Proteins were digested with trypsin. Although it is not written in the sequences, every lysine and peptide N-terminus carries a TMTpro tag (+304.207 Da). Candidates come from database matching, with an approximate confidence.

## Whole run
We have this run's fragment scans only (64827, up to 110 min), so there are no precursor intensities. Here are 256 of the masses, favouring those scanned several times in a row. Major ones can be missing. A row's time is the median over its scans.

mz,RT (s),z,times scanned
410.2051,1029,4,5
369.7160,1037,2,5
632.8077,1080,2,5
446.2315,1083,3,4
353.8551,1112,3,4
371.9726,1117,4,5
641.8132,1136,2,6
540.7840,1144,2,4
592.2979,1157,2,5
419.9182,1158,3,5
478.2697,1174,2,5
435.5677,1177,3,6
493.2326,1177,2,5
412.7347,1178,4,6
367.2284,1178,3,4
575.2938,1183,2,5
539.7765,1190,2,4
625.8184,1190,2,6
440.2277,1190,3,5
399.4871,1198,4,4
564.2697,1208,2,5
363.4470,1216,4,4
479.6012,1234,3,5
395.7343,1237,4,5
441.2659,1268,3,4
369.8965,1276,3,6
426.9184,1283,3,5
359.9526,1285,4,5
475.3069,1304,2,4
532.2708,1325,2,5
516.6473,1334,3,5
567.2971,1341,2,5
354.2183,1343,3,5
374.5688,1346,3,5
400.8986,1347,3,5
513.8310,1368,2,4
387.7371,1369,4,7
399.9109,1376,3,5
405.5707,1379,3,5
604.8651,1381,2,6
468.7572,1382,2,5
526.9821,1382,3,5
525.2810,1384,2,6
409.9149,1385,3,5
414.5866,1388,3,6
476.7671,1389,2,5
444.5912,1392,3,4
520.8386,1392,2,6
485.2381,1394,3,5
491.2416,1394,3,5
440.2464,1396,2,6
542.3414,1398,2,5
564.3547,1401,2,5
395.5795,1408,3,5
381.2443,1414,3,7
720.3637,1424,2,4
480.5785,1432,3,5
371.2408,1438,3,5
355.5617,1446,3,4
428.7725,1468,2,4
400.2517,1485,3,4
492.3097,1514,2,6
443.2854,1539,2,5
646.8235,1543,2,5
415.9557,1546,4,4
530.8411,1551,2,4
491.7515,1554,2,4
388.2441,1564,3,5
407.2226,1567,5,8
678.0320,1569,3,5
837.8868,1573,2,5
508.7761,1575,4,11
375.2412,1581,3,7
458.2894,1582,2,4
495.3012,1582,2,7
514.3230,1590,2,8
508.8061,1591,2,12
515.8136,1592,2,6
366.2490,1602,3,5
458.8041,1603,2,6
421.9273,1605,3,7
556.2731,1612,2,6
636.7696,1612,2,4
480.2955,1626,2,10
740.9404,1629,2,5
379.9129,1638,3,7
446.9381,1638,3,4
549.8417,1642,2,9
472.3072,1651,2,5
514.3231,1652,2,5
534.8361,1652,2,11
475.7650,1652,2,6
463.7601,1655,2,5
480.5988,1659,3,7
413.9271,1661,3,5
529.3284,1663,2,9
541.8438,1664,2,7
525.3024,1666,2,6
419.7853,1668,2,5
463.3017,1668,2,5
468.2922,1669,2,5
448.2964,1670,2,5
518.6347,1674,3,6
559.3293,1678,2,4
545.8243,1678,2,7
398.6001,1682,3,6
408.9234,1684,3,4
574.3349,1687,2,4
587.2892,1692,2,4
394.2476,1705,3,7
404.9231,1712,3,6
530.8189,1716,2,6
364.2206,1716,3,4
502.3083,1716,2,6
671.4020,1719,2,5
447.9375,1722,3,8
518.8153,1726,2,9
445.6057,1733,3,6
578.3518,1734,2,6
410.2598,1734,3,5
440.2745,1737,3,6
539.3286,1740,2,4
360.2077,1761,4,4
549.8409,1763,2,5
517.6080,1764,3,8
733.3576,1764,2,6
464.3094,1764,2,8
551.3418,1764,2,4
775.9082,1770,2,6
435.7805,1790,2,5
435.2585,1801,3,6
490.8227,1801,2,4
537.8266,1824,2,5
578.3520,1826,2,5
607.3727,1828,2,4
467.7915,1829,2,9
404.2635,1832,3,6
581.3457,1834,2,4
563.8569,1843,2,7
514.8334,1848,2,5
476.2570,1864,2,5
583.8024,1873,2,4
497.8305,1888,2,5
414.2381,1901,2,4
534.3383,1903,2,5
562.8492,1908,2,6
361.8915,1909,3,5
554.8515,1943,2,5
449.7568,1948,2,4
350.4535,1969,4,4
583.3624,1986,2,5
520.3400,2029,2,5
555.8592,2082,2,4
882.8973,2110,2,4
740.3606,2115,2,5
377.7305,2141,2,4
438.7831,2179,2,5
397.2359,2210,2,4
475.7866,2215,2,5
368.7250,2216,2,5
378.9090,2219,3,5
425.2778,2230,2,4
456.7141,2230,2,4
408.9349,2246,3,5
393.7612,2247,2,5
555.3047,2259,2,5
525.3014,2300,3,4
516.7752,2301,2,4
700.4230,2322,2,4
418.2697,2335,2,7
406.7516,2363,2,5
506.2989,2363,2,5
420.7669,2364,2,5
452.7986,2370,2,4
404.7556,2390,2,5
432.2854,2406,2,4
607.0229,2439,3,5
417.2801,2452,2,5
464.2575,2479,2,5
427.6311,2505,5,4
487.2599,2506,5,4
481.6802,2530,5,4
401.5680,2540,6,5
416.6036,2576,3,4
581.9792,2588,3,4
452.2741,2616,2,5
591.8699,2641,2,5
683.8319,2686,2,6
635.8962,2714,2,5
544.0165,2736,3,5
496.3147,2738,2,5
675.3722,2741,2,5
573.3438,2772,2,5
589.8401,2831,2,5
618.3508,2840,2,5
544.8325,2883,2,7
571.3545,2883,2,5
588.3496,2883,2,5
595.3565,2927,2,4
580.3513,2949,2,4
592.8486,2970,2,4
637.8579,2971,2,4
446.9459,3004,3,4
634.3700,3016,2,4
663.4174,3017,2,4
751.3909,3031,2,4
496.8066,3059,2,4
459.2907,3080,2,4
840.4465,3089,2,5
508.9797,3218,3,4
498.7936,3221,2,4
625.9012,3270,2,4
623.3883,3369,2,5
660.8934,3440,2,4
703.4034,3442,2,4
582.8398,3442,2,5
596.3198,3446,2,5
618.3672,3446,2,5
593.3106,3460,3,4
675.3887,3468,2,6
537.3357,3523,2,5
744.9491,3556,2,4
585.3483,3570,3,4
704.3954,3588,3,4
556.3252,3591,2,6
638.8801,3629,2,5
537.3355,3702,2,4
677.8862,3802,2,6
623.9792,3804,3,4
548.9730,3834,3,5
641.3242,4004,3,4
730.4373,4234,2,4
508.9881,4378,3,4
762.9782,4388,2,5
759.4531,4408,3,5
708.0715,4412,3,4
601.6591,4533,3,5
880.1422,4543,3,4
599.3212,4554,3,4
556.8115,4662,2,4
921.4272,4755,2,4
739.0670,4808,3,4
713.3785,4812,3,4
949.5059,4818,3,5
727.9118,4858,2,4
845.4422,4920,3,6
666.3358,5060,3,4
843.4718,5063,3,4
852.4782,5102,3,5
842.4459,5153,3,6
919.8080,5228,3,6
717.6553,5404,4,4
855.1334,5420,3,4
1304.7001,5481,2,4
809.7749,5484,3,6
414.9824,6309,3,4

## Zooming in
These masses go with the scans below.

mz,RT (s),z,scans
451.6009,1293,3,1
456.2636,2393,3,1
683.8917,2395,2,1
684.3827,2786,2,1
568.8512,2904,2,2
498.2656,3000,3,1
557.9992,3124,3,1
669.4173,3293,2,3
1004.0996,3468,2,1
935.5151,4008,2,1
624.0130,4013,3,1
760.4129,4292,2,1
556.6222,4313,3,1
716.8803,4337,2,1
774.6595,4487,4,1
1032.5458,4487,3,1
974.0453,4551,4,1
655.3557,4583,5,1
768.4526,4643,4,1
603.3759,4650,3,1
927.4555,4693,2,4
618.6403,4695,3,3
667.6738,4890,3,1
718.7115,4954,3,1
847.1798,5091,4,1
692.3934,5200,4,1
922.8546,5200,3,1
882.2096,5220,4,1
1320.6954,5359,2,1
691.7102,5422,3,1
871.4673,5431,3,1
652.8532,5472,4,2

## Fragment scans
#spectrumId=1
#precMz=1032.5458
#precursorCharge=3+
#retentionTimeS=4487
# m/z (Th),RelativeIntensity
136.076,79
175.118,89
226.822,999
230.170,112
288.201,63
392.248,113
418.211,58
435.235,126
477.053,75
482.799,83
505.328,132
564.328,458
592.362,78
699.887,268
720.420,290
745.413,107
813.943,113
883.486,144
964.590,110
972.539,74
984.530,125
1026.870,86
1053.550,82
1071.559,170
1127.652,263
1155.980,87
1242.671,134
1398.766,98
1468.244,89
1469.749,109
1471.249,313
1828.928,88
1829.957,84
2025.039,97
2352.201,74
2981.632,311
Possible identities:
- SLSQYTSPVSDLDGVDYPKPYR [0.99]
Peaks accounted for: Imm-Y = 136.076, y_1 = 175.118, b_1 = 392.248, y_3-NH3 = 418.211, y_3 = 435.235, y_5^2 = 482.799, b_2 = 505.328, y_6^2 = 564.328, b_3 = 592.362, y_9^2 = 699.887, b_4 = 720.420, y_11^2 = 813.943, b_5 = 883.486, y_5 = 964.590, b_6 = 984.530, prec-NH3^3 = 1026.870, b_7-H2O = 1053.550, b_7 = 1071.559, y_6 = 1127.652, y_7 = 1242.671, y_9 = 1398.766, b_11 = 1469.749, y_13 = 1828.928, y_15 = 2025.039

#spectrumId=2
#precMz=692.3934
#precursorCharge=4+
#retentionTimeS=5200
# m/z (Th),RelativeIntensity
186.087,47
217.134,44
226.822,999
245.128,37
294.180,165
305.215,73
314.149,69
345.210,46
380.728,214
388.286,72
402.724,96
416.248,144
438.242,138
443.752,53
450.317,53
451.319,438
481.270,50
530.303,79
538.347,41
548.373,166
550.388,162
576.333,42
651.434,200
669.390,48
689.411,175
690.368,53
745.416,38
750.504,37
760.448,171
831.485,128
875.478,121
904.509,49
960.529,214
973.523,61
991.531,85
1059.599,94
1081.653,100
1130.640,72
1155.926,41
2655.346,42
Possible identities:
- VDGLAAEVAQGQEIPFSVTVK [0.99]
Peaks accounted for: tag ion = 305.215, y_1 = 451.319, y_2 = 550.388, b_3 = 576.333, y_3 = 651.434, b_4 = 689.411, y_4 = 750.504, b_5 = 760.448, b_6 = 831.485, b_7 = 960.529, b_8 = 1059.599, y_7 = 1081.653, b_9 = 1130.640

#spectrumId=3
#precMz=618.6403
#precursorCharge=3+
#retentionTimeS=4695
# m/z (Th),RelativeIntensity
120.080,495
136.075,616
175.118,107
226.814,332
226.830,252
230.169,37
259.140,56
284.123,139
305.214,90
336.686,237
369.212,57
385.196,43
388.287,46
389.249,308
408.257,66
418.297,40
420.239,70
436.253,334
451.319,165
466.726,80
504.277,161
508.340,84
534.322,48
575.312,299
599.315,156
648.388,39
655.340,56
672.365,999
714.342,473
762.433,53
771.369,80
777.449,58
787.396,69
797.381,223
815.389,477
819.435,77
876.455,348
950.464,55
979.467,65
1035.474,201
Possible identities:
- MYDTYGFPADLTR [0.99]
Peaks accounted for: Imm-F = 120.080, Imm-Y = 136.075, y_1 = 175.118, y_2-NH3 = 259.140, int. PAD = 284.123, tag ion = 305.214, y_6^2 = 336.686, y_3 = 389.249, a_1 = 408.257, b_1 = 436.253, y_4 = 504.277, y_5 = 575.312, b_2 = 599.315, y_6-NH3 = 655.340, y_6 = 672.365, b_3 = 714.342, a_4 = 787.396, b_4-H2O = 797.381, b_4 = 815.389, y_7 = 819.435, y_8 = 876.455, b_6 = 1035.474

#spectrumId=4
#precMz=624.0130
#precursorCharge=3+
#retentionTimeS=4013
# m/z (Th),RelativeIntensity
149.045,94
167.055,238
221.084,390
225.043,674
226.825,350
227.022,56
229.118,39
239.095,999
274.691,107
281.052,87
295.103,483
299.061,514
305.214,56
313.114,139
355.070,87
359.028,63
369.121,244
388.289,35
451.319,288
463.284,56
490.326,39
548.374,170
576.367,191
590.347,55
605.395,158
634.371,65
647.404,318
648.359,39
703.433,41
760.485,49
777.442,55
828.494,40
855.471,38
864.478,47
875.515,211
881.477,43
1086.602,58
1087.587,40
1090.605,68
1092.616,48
Possible identities:
- GTLALDMSGDGPK [0.99]
Peaks accounted for: y_2^2 = 274.691, tag ion = 305.214, y_1 = 451.319, b_2 = 463.284, y_2 = 548.374, b_3 = 576.367, y_3 = 605.395, b_4 = 647.404, b_5 = 760.485, y_5 = 777.442, y_6 = 864.478, b_6 = 875.515

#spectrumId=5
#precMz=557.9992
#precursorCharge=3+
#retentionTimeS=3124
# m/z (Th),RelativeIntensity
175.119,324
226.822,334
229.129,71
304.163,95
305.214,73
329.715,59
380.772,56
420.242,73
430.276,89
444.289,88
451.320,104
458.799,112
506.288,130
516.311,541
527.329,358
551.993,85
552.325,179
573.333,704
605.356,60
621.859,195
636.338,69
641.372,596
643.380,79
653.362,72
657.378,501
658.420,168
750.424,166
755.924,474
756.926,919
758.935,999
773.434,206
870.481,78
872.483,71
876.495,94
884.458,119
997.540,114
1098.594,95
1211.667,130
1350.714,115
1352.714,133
Possible identities:
- RLTLQDNPAIAR [0.99]
Peaks accounted for: y_1 = 175.119, y_2-NH3 = 229.129, tag ion = 305.214, b_3-NH3^2 = 329.715, y_4 = 430.276, b_5^2 = 458.799, b_6^2 = 516.311, y_5 = 527.329, prec-H2O^3 = 551.993, prec-NH3^3 = 552.325, b_7^2 = 573.333, b_8^2 = 621.859, y_6 = 641.372, b_9^2 = 657.378, b_3-NH3 = 658.420, y_8 = 884.458, y_9 = 997.540, y_10 = 1098.594, y_11 = 1211.667

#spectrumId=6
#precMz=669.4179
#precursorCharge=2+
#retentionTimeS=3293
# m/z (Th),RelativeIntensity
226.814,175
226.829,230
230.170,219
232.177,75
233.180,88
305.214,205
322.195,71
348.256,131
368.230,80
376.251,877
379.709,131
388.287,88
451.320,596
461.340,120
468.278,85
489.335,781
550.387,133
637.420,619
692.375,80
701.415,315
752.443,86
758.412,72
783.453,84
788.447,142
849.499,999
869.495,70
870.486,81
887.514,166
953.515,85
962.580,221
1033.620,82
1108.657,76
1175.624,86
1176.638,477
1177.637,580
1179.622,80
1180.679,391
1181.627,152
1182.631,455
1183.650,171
Possible identities:
- ALPDSVK [0.99]
Peaks accounted for: tag ion = 305.214, a_1 = 348.256, b_1 = 376.251, y_1 = 451.320, a_2 = 461.340, b_2 = 489.335, y_2 = 550.387, y_3 = 637.420, b_4 = 701.415, y_4 = 752.443, b_5 = 788.447, y_5 = 849.499, b_6 = 887.514, y_6 = 962.580

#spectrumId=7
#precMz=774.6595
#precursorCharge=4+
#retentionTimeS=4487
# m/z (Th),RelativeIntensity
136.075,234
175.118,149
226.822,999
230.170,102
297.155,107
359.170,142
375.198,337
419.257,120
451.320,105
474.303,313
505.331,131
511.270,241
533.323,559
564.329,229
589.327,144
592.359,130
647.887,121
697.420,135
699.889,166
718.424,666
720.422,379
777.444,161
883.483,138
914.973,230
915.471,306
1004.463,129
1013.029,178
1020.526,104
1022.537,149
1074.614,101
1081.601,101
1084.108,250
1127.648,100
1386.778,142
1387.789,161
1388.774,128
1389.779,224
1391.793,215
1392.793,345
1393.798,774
The same neutral mass as scan 1, in a different charge state and at about the same time. The peaks in common include scan 1's b_2, b_3, b_4, b_5, y_1, y_6, y_6^2 and y_9^2.
Possible identities:
- SLSQYTSPVSDLDGVDYPKPYR [0.90]
Peaks accounted for: Imm-Y = 136.075, y_1 = 175.118, b_2 = 505.331, y_6^2 = 564.329, b_3 = 592.359, y_9^2 = 699.889, b_4 = 720.422, b_5 = 883.483, y_13^2 = 914.973, y_13^2 isotope = 915.471, y_15^2 = 1013.029, y_6 = 1127.648

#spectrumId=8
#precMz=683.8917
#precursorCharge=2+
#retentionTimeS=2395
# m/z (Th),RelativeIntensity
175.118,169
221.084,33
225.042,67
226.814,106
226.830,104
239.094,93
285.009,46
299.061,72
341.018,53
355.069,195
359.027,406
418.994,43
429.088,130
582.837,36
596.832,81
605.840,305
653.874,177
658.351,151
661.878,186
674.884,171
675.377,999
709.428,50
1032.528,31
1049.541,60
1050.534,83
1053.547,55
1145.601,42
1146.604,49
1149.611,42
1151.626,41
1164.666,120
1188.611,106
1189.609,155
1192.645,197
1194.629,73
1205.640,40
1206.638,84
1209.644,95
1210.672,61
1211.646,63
Possible identities:
- FTRPGVTER [0.80]
Peaks accounted for: y_1 = 175.118, b_8^2 = 596.832, y_6 = 658.351, prec-H2O^2 = 674.884, prec-NH3^2 = 675.377, b_3 = 709.428, a_8 = 1164.666, b_8 = 1192.645

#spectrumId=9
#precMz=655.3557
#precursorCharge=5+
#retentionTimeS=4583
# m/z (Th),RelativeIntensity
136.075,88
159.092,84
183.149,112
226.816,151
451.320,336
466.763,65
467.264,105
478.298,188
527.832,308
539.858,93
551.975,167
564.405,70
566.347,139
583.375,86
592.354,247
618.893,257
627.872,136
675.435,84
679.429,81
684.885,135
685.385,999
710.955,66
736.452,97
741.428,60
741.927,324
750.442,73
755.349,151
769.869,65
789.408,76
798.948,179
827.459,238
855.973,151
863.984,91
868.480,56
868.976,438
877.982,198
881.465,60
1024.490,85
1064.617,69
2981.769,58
Possible identities:
- KVLESAIANAEHNDGADIDDLK with a sodium ion in place of a proton (+21.982 Da); the site is not settled [0.40]
Peaks accounted for: y_1 = 451.320, b_4^2 = 539.858, y_2 = 564.405, b_5^2 = 583.375, b_6^2 = 618.893, b_7^2 = 675.435, y_3 = 679.429, b_8^2 = 710.955, y_11^2 = 769.869

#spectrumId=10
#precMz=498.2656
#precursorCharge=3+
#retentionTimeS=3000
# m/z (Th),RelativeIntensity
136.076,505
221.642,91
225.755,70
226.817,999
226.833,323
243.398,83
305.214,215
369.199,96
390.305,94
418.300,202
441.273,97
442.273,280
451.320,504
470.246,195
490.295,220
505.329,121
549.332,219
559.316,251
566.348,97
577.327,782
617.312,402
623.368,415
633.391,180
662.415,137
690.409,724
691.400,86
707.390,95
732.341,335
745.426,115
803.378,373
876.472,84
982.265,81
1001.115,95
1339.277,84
Possible identities:
- AGGSIADFTGHR [0.99]
Peaks accounted for: tag ion = 305.214, y_3 = 369.199, y_4 = 470.246, b_3 = 490.295, a_4 = 549.332, b_4-H2O = 559.316, b_4 = 577.327, y_5 = 617.312, a_5 = 662.415, b_5 = 690.409, y_6 = 732.341, y_7 = 803.378, b_7 = 876.472

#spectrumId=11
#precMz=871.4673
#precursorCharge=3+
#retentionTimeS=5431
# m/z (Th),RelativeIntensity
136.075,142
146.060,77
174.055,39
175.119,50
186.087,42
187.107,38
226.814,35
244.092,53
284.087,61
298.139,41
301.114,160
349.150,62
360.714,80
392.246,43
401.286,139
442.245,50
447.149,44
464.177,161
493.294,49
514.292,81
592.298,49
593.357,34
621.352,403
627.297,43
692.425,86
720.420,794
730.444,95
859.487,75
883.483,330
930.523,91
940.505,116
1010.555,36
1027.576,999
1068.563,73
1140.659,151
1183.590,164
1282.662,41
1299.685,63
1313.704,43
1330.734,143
Possible identities:
- STQVYGQDVW[+3.9949]LPAETLDLIR [0.90]
Peaks accounted for: Imm-Y = 136.075, y_1 = 175.119, int. GQ = 186.087, int. QD = 244.092, int. PAE = 298.139, int. GQD = 301.114, int. YGQ = 349.150, b_1 = 392.246, y_3 = 401.286, int. YGQD = 464.177, b_2 = 493.294, y_9^2 = 514.292, a_3 = 593.357, b_3 = 621.352, int. PAETLD = 627.297, a_4 = 692.425, b_4 = 720.420, y_6 = 730.444, y_7 = 859.487, b_5 = 883.483, y_8 = 930.523, b_6 = 940.505, y_9-NH3 = 1010.555, y_9 = 1027.576, b_7 = 1068.563, y_10 = 1140.659, b_8 = 1183.590, b_9 = 1282.662, y_11-NH3 = 1313.704, y_11 = 1330.734

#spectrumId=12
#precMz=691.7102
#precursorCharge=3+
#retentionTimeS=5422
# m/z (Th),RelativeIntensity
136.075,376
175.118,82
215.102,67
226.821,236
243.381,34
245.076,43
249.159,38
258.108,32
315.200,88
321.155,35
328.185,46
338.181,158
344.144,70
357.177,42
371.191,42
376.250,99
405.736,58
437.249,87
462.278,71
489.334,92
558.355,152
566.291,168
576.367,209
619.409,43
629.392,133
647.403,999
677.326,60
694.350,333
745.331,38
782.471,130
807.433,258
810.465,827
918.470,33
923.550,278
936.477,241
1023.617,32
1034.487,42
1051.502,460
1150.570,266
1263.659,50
Possible identities:
- ALSAYLVDEIQEVYR [0.99]
Peaks accounted for: Imm-Y = 136.075, y_1 = 175.118, int. VD = 215.102, int. DE = 245.076, int. QE = 258.108, y_2-NH3 = 321.155, int. LVD = 328.185, y_2 = 338.181, int. VDE = 344.144, int. QEV = 357.177, int. EIQ = 371.191, b_1 = 376.250, y_3 = 437.249, b_2 = 489.334, b_3-H2O = 558.355, y_4 = 566.291, b_3 = 576.367, a_4 = 619.409, b_4-H2O = 629.392, b_4 = 647.403, y_5-NH3 = 677.326, y_5 = 694.350, a_5 = 782.471, y_6 = 807.433, b_5 = 810.465, y_7-H2O = 918.470, b_6 = 923.550, y_7 = 936.477, y_8 = 1051.502, y_9 = 1150.570, y_10 = 1263.659

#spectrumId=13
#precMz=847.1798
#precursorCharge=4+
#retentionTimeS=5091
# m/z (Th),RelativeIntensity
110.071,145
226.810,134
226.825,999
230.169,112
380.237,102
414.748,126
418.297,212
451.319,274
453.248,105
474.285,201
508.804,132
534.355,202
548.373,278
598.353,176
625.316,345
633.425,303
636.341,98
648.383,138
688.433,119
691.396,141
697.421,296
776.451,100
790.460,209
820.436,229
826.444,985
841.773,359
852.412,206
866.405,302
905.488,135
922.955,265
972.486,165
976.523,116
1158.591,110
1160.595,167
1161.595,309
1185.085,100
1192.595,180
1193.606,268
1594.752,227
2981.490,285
Possible identities:
- AIAAGASAVM[+15.9949]VGSMLAGTEESPGEIELYQGR [0.35]
- AIAAGASAVMVGSM[+15.9949]LAGTEESPGEIELYQGR [0.25]
The peaks do not settle the modification site.
Peaks accounted for, taking the likeliest candidate: y_5 = 636.341, b_5 = 688.433, y_10 = 1161.595
Likely also present: ITEQEAQEM[+15.9949]VDHLVM[+15.9949]K (3+, m/z 847.78): y_1 = 451.319, y_2 = 598.353, y_3 = 697.421, b_4 = 776.451, b_5 = 905.488, b_6 = 976.523, b_11 = 1594.752

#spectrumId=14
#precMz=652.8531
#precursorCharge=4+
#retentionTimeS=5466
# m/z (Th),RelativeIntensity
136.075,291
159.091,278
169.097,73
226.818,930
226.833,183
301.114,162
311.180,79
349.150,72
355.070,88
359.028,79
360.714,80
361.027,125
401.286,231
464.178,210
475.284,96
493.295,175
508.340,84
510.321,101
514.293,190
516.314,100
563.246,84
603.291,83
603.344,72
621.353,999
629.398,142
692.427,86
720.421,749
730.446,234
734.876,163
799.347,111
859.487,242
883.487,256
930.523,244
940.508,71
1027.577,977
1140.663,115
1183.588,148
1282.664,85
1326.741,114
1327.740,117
Against scan 11, this peptide measures about 4.00 Da lighter. Recurring here: that scan's b_9, y_3, y_6, y_7, y_8, y_9, y_9^2 and y_10. Shifted by that mass: scan 11's y_11 to 1326.741.
Possible identities:
- STQVYGQDVWLPAETLDLIR [0.99]
Peaks accounted for: Imm-Y = 136.075, Imm-W = 159.091, int. PA = 169.097, int. GQD = 301.114, int. YGQ = 349.150, y_3 = 401.286, int. YGQD = 464.178, b_2-H2O = 475.284, b_2 = 493.295, y_9^2 = 514.293, y_4 = 516.314, b_3-H2O = 603.344, b_3 = 621.353, y_5 = 629.398, a_4 = 692.427, b_4 = 720.421, y_6 = 730.446, y_7 = 859.487, b_5 = 883.487, y_8 = 930.523, b_6 = 940.508, y_9 = 1027.577, y_10 = 1140.663, b_8 = 1183.588, b_9 = 1282.664, y_11 = 1326.741, y_11 isotope = 1327.740

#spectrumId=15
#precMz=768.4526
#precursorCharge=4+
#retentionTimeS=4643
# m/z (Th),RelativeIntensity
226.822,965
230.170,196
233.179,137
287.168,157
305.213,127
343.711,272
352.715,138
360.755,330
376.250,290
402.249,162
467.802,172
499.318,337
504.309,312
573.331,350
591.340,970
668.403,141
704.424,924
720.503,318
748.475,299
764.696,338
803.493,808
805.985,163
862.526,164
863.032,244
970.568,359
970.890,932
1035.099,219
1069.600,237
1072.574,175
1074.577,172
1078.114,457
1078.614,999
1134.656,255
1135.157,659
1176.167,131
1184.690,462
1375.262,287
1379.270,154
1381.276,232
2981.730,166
Possible identities:
- AQSIVISENTLDKEVDKLR [0.99]
Peaks accounted for: tag ion = 305.213, y_3^2 = 360.755, b_1 = 376.250, y_5^2 = 467.802, y_7^3 = 499.318, b_2 = 504.309, b_3-H2O = 573.331, b_3 = 591.340, b_4 = 704.424, y_3 = 720.503, y_7^2 = 748.475, b_5 = 803.493, y_8^2 = 805.985, y_9^2 = 862.526, y_9^2 isotope = 863.032, y_13-NH3^2 = 1069.600, y_13^2 = 1078.114, y_13^2 isotope = 1078.614, y_14^2 = 1134.656, y_14^2 isotope = 1135.157

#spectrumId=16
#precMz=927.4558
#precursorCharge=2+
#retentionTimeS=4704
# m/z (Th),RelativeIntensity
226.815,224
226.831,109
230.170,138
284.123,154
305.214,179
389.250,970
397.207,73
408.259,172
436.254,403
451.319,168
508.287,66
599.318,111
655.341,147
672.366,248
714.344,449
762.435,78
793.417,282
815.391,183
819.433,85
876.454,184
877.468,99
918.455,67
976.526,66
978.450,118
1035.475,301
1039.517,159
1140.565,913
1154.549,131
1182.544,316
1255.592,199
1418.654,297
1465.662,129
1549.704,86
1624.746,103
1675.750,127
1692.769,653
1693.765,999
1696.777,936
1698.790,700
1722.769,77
The same neutral mass as scan 3, in a different charge state and at about the same time. The peaks in common include scan 3's b_2, b_3, b_4, b_6, y_3, y_6, y_7 and y_8.
Possible identities:
- MYDTYGFPADLTR [0.99]
Peaks accounted for: int. PAD = 284.123, tag ion = 305.214, y_3 = 389.250, int. PADL = 397.207, a_1 = 408.259, b_1 = 436.254, b_2 = 599.318, y_6-NH3 = 655.341, y_6 = 672.366, b_3 = 714.344, b_4 = 815.391, y_7 = 819.433, y_8 = 876.454, prec-H2O^2 = 918.455, b_5 = 978.450, b_6 = 1035.475, y_9 = 1039.517, y_10 = 1140.565, a_7 = 1154.549, b_7 = 1182.544, y_11 = 1255.592, y_12 = 1418.654, b_10 = 1465.662

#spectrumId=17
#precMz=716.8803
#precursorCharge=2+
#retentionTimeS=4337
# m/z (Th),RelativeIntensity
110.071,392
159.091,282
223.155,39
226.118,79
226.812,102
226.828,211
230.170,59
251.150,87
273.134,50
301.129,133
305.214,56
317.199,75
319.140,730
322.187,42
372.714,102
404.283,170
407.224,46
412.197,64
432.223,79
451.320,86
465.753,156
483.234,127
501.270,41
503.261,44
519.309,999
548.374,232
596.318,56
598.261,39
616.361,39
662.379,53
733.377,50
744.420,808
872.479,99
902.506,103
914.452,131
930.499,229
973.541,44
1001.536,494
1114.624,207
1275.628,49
Possible identities:
- VDPQWAIHY [0.99]
Peaks accounted for: Imm-H = 110.071, Imm-W = 159.091, int. IH-CO = 223.155, int. PQ = 226.118, int. IH = 251.150, y_2-H2O = 301.129, tag ion = 305.214, y_2 = 319.140, int. AIH = 322.187, b_1 = 404.283, int. PQW = 412.197, y_3 = 432.223, int. PQWA = 483.234, y_4 = 503.261, b_2 = 519.309, int. PQWAI = 596.318, b_3 = 616.361, int. PQWAIH = 733.377, b_4 = 744.420, a_5 = 902.506, y_7 = 914.452, b_5 = 930.499, a_6 = 973.541, b_6 = 1001.536, b_7 = 1114.624

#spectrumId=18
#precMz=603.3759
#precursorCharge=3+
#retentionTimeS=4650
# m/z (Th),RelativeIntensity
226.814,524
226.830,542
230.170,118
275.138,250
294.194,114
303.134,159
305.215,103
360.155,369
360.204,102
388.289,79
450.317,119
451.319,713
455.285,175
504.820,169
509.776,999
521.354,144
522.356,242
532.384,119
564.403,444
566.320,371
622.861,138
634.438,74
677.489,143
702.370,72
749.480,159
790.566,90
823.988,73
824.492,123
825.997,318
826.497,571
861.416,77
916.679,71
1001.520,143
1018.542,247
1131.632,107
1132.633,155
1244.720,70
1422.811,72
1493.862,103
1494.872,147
Possible identities:
- REELADLILK [0.99]
Peaks accounted for: tag ion = 305.215, b_3^2 = 360.204, y_1 = 451.319, int. DLIL = 455.285, b_6^2 = 509.776, y_2 = 564.403, b_7^2 = 566.320, b_8^2 = 622.861, y_3 = 677.489, b_3-NH3 = 702.370, y_4 = 790.566, b_6-NH3 = 1001.520, b_6 = 1018.542, b_7 = 1131.632, b_8 = 1244.720

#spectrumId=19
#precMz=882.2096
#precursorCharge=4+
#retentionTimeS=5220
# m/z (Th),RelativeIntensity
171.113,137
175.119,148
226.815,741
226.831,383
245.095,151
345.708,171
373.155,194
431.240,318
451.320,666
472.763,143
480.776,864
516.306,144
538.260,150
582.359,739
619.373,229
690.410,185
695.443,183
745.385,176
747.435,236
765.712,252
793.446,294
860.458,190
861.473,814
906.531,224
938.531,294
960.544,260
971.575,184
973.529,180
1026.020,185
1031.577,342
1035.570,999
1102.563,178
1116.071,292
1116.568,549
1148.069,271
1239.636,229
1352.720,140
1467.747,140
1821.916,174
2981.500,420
Possible identities:
- INSAGNVAVTPM[+15.9949]GATGPTVDLHELTQDLLDR [0.99]
Peaks accounted for: y_1 = 175.119, int. PM[+15.9949]GA = 373.155, y_4 = 516.306, b_3 = 619.373, b_4 = 690.410, b_5 = 747.435, y_21^3 = 765.712, y_7 = 860.458, b_6 = 861.473, b_7 = 960.544, y_8 = 973.529, y_19^2 = 1026.020, b_8 = 1031.577, y_9 = 1102.563, y_21-CH4SO^2 = 1116.071, y_21-CH4SO^2 isotope = 1116.568, y_21^2 = 1148.069, y_10 = 1239.636, y_11 = 1352.720, y_12 = 1467.747, y_16 = 1821.916

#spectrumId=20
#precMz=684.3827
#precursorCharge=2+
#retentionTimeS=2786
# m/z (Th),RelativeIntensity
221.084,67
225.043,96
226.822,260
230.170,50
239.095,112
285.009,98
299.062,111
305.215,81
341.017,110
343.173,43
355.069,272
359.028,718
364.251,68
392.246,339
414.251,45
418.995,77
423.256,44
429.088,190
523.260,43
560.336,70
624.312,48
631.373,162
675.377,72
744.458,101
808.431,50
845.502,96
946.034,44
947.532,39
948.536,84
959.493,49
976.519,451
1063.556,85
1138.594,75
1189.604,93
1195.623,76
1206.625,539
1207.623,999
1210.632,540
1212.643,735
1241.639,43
Possible identities:
- SPAALTYQGR [0.99]
Peaks accounted for: tag ion = 305.215, y_3-NH3 = 343.173, a_1 = 364.251, b_1 = 392.246, y_4 = 523.260, b_3 = 560.336, y_5 = 624.312, b_4 = 631.373, prec-H2O^2 = 675.377, b_5 = 744.458, y_7 = 808.431, b_6 = 845.502, y_9-NH3 = 959.493, y_9 = 976.519

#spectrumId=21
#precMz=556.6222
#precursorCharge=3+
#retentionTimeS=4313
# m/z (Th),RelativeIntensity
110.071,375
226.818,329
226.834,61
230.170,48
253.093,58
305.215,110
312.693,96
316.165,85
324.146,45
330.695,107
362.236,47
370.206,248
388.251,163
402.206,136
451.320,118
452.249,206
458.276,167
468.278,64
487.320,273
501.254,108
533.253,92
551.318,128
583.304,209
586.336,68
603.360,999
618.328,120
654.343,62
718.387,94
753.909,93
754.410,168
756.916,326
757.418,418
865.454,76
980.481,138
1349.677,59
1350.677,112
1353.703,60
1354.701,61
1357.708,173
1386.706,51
Possible identities:
- M[+15.9949]VHDFDPFALR [0.99]
Peaks accounted for: Imm-H = 110.071, tag ion = 305.215, int. PFA = 316.165, b_4^2 = 402.206, b_1 = 452.249, b_2-CH4SO = 487.320, b_6^2 = 533.253, b_2 = 551.318, y_5-NH3 = 586.336, y_5 = 603.360, y_6 = 718.387, y_7 = 865.454, y_8 = 980.481

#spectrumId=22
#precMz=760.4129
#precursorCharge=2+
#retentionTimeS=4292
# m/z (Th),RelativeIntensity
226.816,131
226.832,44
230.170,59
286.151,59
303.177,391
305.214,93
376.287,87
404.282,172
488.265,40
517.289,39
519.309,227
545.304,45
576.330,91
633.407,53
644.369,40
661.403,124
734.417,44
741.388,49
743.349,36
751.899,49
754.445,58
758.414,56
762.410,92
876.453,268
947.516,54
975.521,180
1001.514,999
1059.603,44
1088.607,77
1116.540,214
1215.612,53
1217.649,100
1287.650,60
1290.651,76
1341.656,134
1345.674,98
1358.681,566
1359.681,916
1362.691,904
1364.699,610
Possible identities:
- VDGWNVLEQR [0.99]
Peaks accounted for: y_2-NH3 = 286.151, y_2 = 303.177, tag ion = 305.214, a_1 = 376.287, b_1 = 404.282, b_2 = 519.309, y_4 = 545.304, b_3 = 576.330, y_5 = 644.369, a_4 = 734.417, y_6-NH3 = 741.388, prec-NH3^2 = 751.899, y_6 = 758.414, b_4 = 762.410, b_5 = 876.453, b_6 = 975.521, y_8 = 1001.514, b_7 = 1088.607, y_9 = 1116.540, b_8 = 1217.649

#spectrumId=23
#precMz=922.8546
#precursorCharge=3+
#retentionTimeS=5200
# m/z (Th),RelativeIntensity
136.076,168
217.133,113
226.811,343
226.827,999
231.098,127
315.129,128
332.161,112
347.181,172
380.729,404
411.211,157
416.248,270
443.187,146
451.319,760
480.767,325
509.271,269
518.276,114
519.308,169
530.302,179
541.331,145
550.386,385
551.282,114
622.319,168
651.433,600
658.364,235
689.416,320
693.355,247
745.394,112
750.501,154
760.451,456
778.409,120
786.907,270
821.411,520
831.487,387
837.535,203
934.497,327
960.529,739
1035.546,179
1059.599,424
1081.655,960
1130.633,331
Same neutral mass as scan 2, in a different charge state and at about the same time. Shared peaks include scan 2's b_7, b_8, b_9, y_1, y_2, y_3, y_4 and y_7.
Possible identities:
- VDGLAAEVAQGQEIPFSVTVK [0.99]
Peaks accounted for: int. GQE = 315.129, int. PFS = 332.161, int. QGQE = 443.187, y_1 = 451.319, b_2 = 519.308, y_7^2 = 541.331, y_2 = 550.386, y_3 = 651.433, b_4 = 689.416, y_4 = 750.501, b_5 = 760.451, b_6 = 831.487, y_5 = 837.535, b_7 = 960.529, b_8 = 1059.599, y_7 = 1081.655, b_9 = 1130.633

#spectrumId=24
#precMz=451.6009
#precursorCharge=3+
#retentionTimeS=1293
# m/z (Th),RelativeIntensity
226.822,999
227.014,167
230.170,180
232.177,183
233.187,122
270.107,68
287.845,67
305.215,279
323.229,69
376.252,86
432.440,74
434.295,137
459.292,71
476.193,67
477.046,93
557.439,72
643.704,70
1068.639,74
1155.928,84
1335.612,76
Possible identities: none found

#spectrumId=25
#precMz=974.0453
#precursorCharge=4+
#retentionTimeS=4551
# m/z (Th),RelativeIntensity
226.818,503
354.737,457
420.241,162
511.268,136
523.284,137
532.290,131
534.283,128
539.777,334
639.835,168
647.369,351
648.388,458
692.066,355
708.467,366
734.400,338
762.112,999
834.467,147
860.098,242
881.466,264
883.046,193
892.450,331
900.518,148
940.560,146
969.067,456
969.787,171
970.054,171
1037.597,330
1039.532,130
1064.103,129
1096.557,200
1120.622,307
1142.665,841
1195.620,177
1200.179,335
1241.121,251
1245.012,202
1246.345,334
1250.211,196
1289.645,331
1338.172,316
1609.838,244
Possible identities:
- DNISFGTGVTVVDPLHGDIVKPAEDTRK [0.99]
Peaks accounted for: y_3^2 = 354.737, b_1 = 420.241, b_2 = 534.283, b_3 = 647.369, y_13^3 = 692.066, y_3 = 708.467, b_4 = 734.400, y_15^3 = 762.112, b_5 = 881.466, y_10^2 = 883.046, y_11^2 = 940.560, y_12^2 = 969.067, prec-NH3^4 = 969.787, y_13^2 = 1037.597, b_7 = 1039.532, b_8 = 1096.557, y_7 = 1120.622, y_15^2 = 1142.665, b_9 = 1195.620, y_16^2 = 1200.179, b_13 = 1609.838

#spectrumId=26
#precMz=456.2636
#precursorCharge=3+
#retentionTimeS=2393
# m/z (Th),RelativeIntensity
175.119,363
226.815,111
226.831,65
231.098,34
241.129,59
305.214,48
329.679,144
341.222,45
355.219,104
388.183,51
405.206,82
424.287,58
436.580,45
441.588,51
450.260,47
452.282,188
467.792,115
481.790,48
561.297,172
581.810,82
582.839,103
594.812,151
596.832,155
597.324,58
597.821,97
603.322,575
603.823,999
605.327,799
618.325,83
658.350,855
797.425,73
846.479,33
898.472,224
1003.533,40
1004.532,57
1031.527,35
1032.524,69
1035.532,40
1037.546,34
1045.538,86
Possible identities:
- FTRPGVTER [0.99]
Peaks accounted for: y_1 = 175.119, int. TE = 231.098, tag ion = 305.214, y_6^2 = 329.679, b_3^2 = 355.219, y_3-NH3 = 388.183, y_3 = 405.206, a_1 = 424.287, prec-H2O^3 = 450.260, b_1 = 452.282, b_6^2 = 481.790, y_5 = 561.297, b_8^2 = 596.832, y_6 = 658.350, y_7-NH3 = 797.425, b_5-NH3 = 846.479, y_8-NH3 = 898.472

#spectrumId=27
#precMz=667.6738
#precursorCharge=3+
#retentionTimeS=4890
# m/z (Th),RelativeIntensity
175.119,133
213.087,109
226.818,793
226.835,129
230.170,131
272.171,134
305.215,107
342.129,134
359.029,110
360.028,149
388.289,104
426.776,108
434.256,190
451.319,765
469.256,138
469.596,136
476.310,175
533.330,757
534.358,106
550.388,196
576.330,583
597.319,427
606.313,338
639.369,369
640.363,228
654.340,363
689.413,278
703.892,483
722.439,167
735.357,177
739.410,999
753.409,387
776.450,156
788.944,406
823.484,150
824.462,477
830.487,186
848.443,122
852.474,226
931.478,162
Possible identities:
- VGDLSTEM[+15.9949]IEHFFR [0.99]
Peaks accounted for: y_1 = 175.119, tag ion = 305.215, y_3 = 469.256, b_3 = 576.330, y_4 = 606.313, b_4 = 689.413, y_5 = 735.357, b_5 = 776.450, y_6 = 848.443, y_7-CH4SO = 931.478

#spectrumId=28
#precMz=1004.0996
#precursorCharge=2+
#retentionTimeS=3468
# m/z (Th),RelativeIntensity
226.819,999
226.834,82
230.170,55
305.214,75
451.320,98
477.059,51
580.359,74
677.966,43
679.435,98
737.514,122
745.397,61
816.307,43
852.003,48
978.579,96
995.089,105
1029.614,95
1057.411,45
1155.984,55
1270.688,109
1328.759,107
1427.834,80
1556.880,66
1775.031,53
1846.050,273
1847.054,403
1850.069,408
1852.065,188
Possible identities:
- KYEGLEVEK [0.99]
Peaks accounted for: tag ion = 305.214, y_1 = 451.320, y_2 = 580.359, y_3 = 679.435, b_1 = 737.514, y_6 = 978.579, prec-H2O^2 = 995.089, b_3 = 1029.614, y_8 = 1270.688, b_6 = 1328.759, b_7 = 1427.834, b_8 = 1556.880

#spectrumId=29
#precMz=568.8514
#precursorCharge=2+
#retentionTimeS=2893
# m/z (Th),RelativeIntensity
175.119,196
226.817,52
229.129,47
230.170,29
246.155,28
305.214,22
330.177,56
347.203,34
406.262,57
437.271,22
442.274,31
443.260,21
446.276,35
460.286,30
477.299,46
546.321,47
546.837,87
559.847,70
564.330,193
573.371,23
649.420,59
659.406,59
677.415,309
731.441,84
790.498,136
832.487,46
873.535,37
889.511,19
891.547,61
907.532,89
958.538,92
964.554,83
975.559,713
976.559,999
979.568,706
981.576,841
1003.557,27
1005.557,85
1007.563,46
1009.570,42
Possible identities:
- TASIITAR [0.99]
Peaks accounted for: y_1 = 175.119, y_2-NH3 = 229.129, y_2 = 246.155, tag ion = 305.214, y_3-NH3 = 330.177, y_3 = 347.203, b_1 = 406.262, y_4-H2O = 442.274, y_4-NH3 = 443.260, y_4 = 460.286, b_2 = 477.299, b_3-H2O = 546.321, prec-H2O^2 = 559.847, b_3 = 564.330, y_5 = 573.371, a_4 = 649.420, b_4-H2O = 659.406, b_4 = 677.415, y_7 = 731.441, b_5 = 790.498, b_6-H2O = 873.535, b_6 = 891.547

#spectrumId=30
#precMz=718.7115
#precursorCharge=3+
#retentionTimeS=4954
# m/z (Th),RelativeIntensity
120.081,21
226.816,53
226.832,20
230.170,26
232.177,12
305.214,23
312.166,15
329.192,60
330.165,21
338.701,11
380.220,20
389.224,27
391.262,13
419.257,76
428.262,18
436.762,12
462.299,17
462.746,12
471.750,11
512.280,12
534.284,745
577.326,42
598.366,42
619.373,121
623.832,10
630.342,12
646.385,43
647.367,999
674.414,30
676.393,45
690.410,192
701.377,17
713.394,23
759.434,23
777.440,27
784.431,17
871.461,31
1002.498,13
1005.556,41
Possible identities:
- GNTVTIDFMSADGIVPGR [0.90]
Peaks accounted for: Imm-F = 120.081, tag ion = 305.214, y_3-NH3 = 312.166, y_3 = 329.192, y_4 = 428.262, b_3 = 577.326, y_6 = 598.366, b_4 = 676.393, y_7 = 713.394, b_5-H2O = 759.434, b_5 = 777.440, y_8 = 784.431, y_9 = 871.461, y_10 = 1002.498, b_7 = 1005.556

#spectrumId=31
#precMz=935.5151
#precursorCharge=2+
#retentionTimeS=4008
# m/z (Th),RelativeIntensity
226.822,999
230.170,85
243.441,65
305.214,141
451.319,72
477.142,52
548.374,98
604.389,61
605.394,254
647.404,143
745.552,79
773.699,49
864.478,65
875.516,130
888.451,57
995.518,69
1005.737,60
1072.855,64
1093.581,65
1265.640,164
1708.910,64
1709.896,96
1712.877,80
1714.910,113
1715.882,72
Same neutral mass as scan 4, in a different charge state and at about the same time. Recurring here: that scan's b_4, b_6, y_1, y_2, y_3 and y_6.
Possible identities:
- GTLALDMSGDGPK [0.99]
Peaks accounted for: tag ion = 305.214, y_1 = 451.319, y_2 = 548.374, y_3 = 605.394, b_4 = 647.404, y_6 = 864.478, b_6 = 875.516, y_7 = 995.518, b_8 = 1093.581, b_10 = 1265.640

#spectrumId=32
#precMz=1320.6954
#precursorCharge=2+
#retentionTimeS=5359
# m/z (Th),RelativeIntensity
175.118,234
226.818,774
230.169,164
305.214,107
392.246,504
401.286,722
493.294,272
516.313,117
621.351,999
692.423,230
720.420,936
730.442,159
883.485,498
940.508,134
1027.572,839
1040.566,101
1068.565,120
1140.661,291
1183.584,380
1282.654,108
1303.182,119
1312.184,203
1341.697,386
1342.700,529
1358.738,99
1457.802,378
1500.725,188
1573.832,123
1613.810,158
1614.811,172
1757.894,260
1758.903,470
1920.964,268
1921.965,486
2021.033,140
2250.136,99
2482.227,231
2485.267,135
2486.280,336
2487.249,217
Compared with scan 14, the neutral mass is about 31.99 Da heavier. Shared peaks include scan 14's b_6, b_8, b_9, y_3, y_4, y_6, y_9 and y_10. Moved by the same mass: scan 14's y_11 to 1358.738.
Possible identities:
- STQVYGQDVW[+31.9898]LPAETLDLIR [0.90]
Peaks accounted for: y_1 = 175.118, tag ion = 305.214, b_1 = 392.246, y_3 = 401.286, b_2 = 493.294, y_4 = 516.313, b_3 = 621.351, a_4 = 692.423, b_4 = 720.420, y_6 = 730.442, b_5 = 883.485, b_6 = 940.508, y_9 = 1027.572, a_7 = 1040.566, b_7 = 1068.565, y_10 = 1140.661, b_8 = 1183.584, b_9 = 1282.654, prec-NH3^2 = 1312.184, y_11-NH3 = 1341.697, y_11-NH3 isotope = 1342.700, y_11 = 1358.738, y_12 = 1457.802, b_10 = 1500.725, b_11 = 1613.810, b_11 isotope = 1614.811, y_15 = 1757.894, y_15 isotope = 1758.903, y_16 = 1920.964, y_16 isotope = 1921.965

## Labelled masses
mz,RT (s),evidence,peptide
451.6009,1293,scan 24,unassigned
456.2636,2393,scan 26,FTRPGVTER
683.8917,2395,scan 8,FTRPGVTER (uncertain)
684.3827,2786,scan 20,SPAALTYQGR
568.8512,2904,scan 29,TASIITAR
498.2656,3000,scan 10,AGGSIADFTGHR
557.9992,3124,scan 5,RLTLQDNPAIAR
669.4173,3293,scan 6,ALPDSVK
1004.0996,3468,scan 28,KYEGLEVEK
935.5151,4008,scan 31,GTLALDMSGDGPK
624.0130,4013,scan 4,GTLALDMSGDGPK
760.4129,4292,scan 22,VDGWNVLEQR
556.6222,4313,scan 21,M[+15.9949]VHDFDPFALR
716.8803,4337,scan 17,VDPQWAIHY
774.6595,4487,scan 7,SLSQYTSPVSDLDGVDYPKPYR
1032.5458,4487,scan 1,SLSQYTSPVSDLDGVDYPKPYR
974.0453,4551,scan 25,DNISFGTGVTVVDPLHGDIVKPAEDTRK
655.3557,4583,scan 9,"KVLESAIANAEHNDGADIDDLK, carrying a sodium ion in place of a proton (+21.982 Da) at an undetermined site (only a guess)"
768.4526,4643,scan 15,AQSIVISENTLDKEVDKLR
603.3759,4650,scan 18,REELADLILK
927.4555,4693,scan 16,MYDTYGFPADLTR
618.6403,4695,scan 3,MYDTYGFPADLTR
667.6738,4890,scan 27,VGDLSTEM[+15.9949]IEHFFR
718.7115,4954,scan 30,GNTVTIDFMSADGIVPGR
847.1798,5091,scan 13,AIAAGASAVM[+15.9949]VGSMLAGTEESPGEIELYQGR (only a guess)
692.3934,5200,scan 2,VDGLAAEVAQGQEIPFSVTVK
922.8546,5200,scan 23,VDGLAAEVAQGQEIPFSVTVK
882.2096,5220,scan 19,INSAGNVAVTPM[+15.9949]GATGPTVDLHELTQDLLDR
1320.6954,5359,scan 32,STQVYGQDVW[+31.9898]LPAETLDLIR
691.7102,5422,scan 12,ALSAYLVDEIQEVYR
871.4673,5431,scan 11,STQVYGQDVW[+3.9949]LPAETLDLIR
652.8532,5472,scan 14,STQVYGQDVWLPAETLDLIR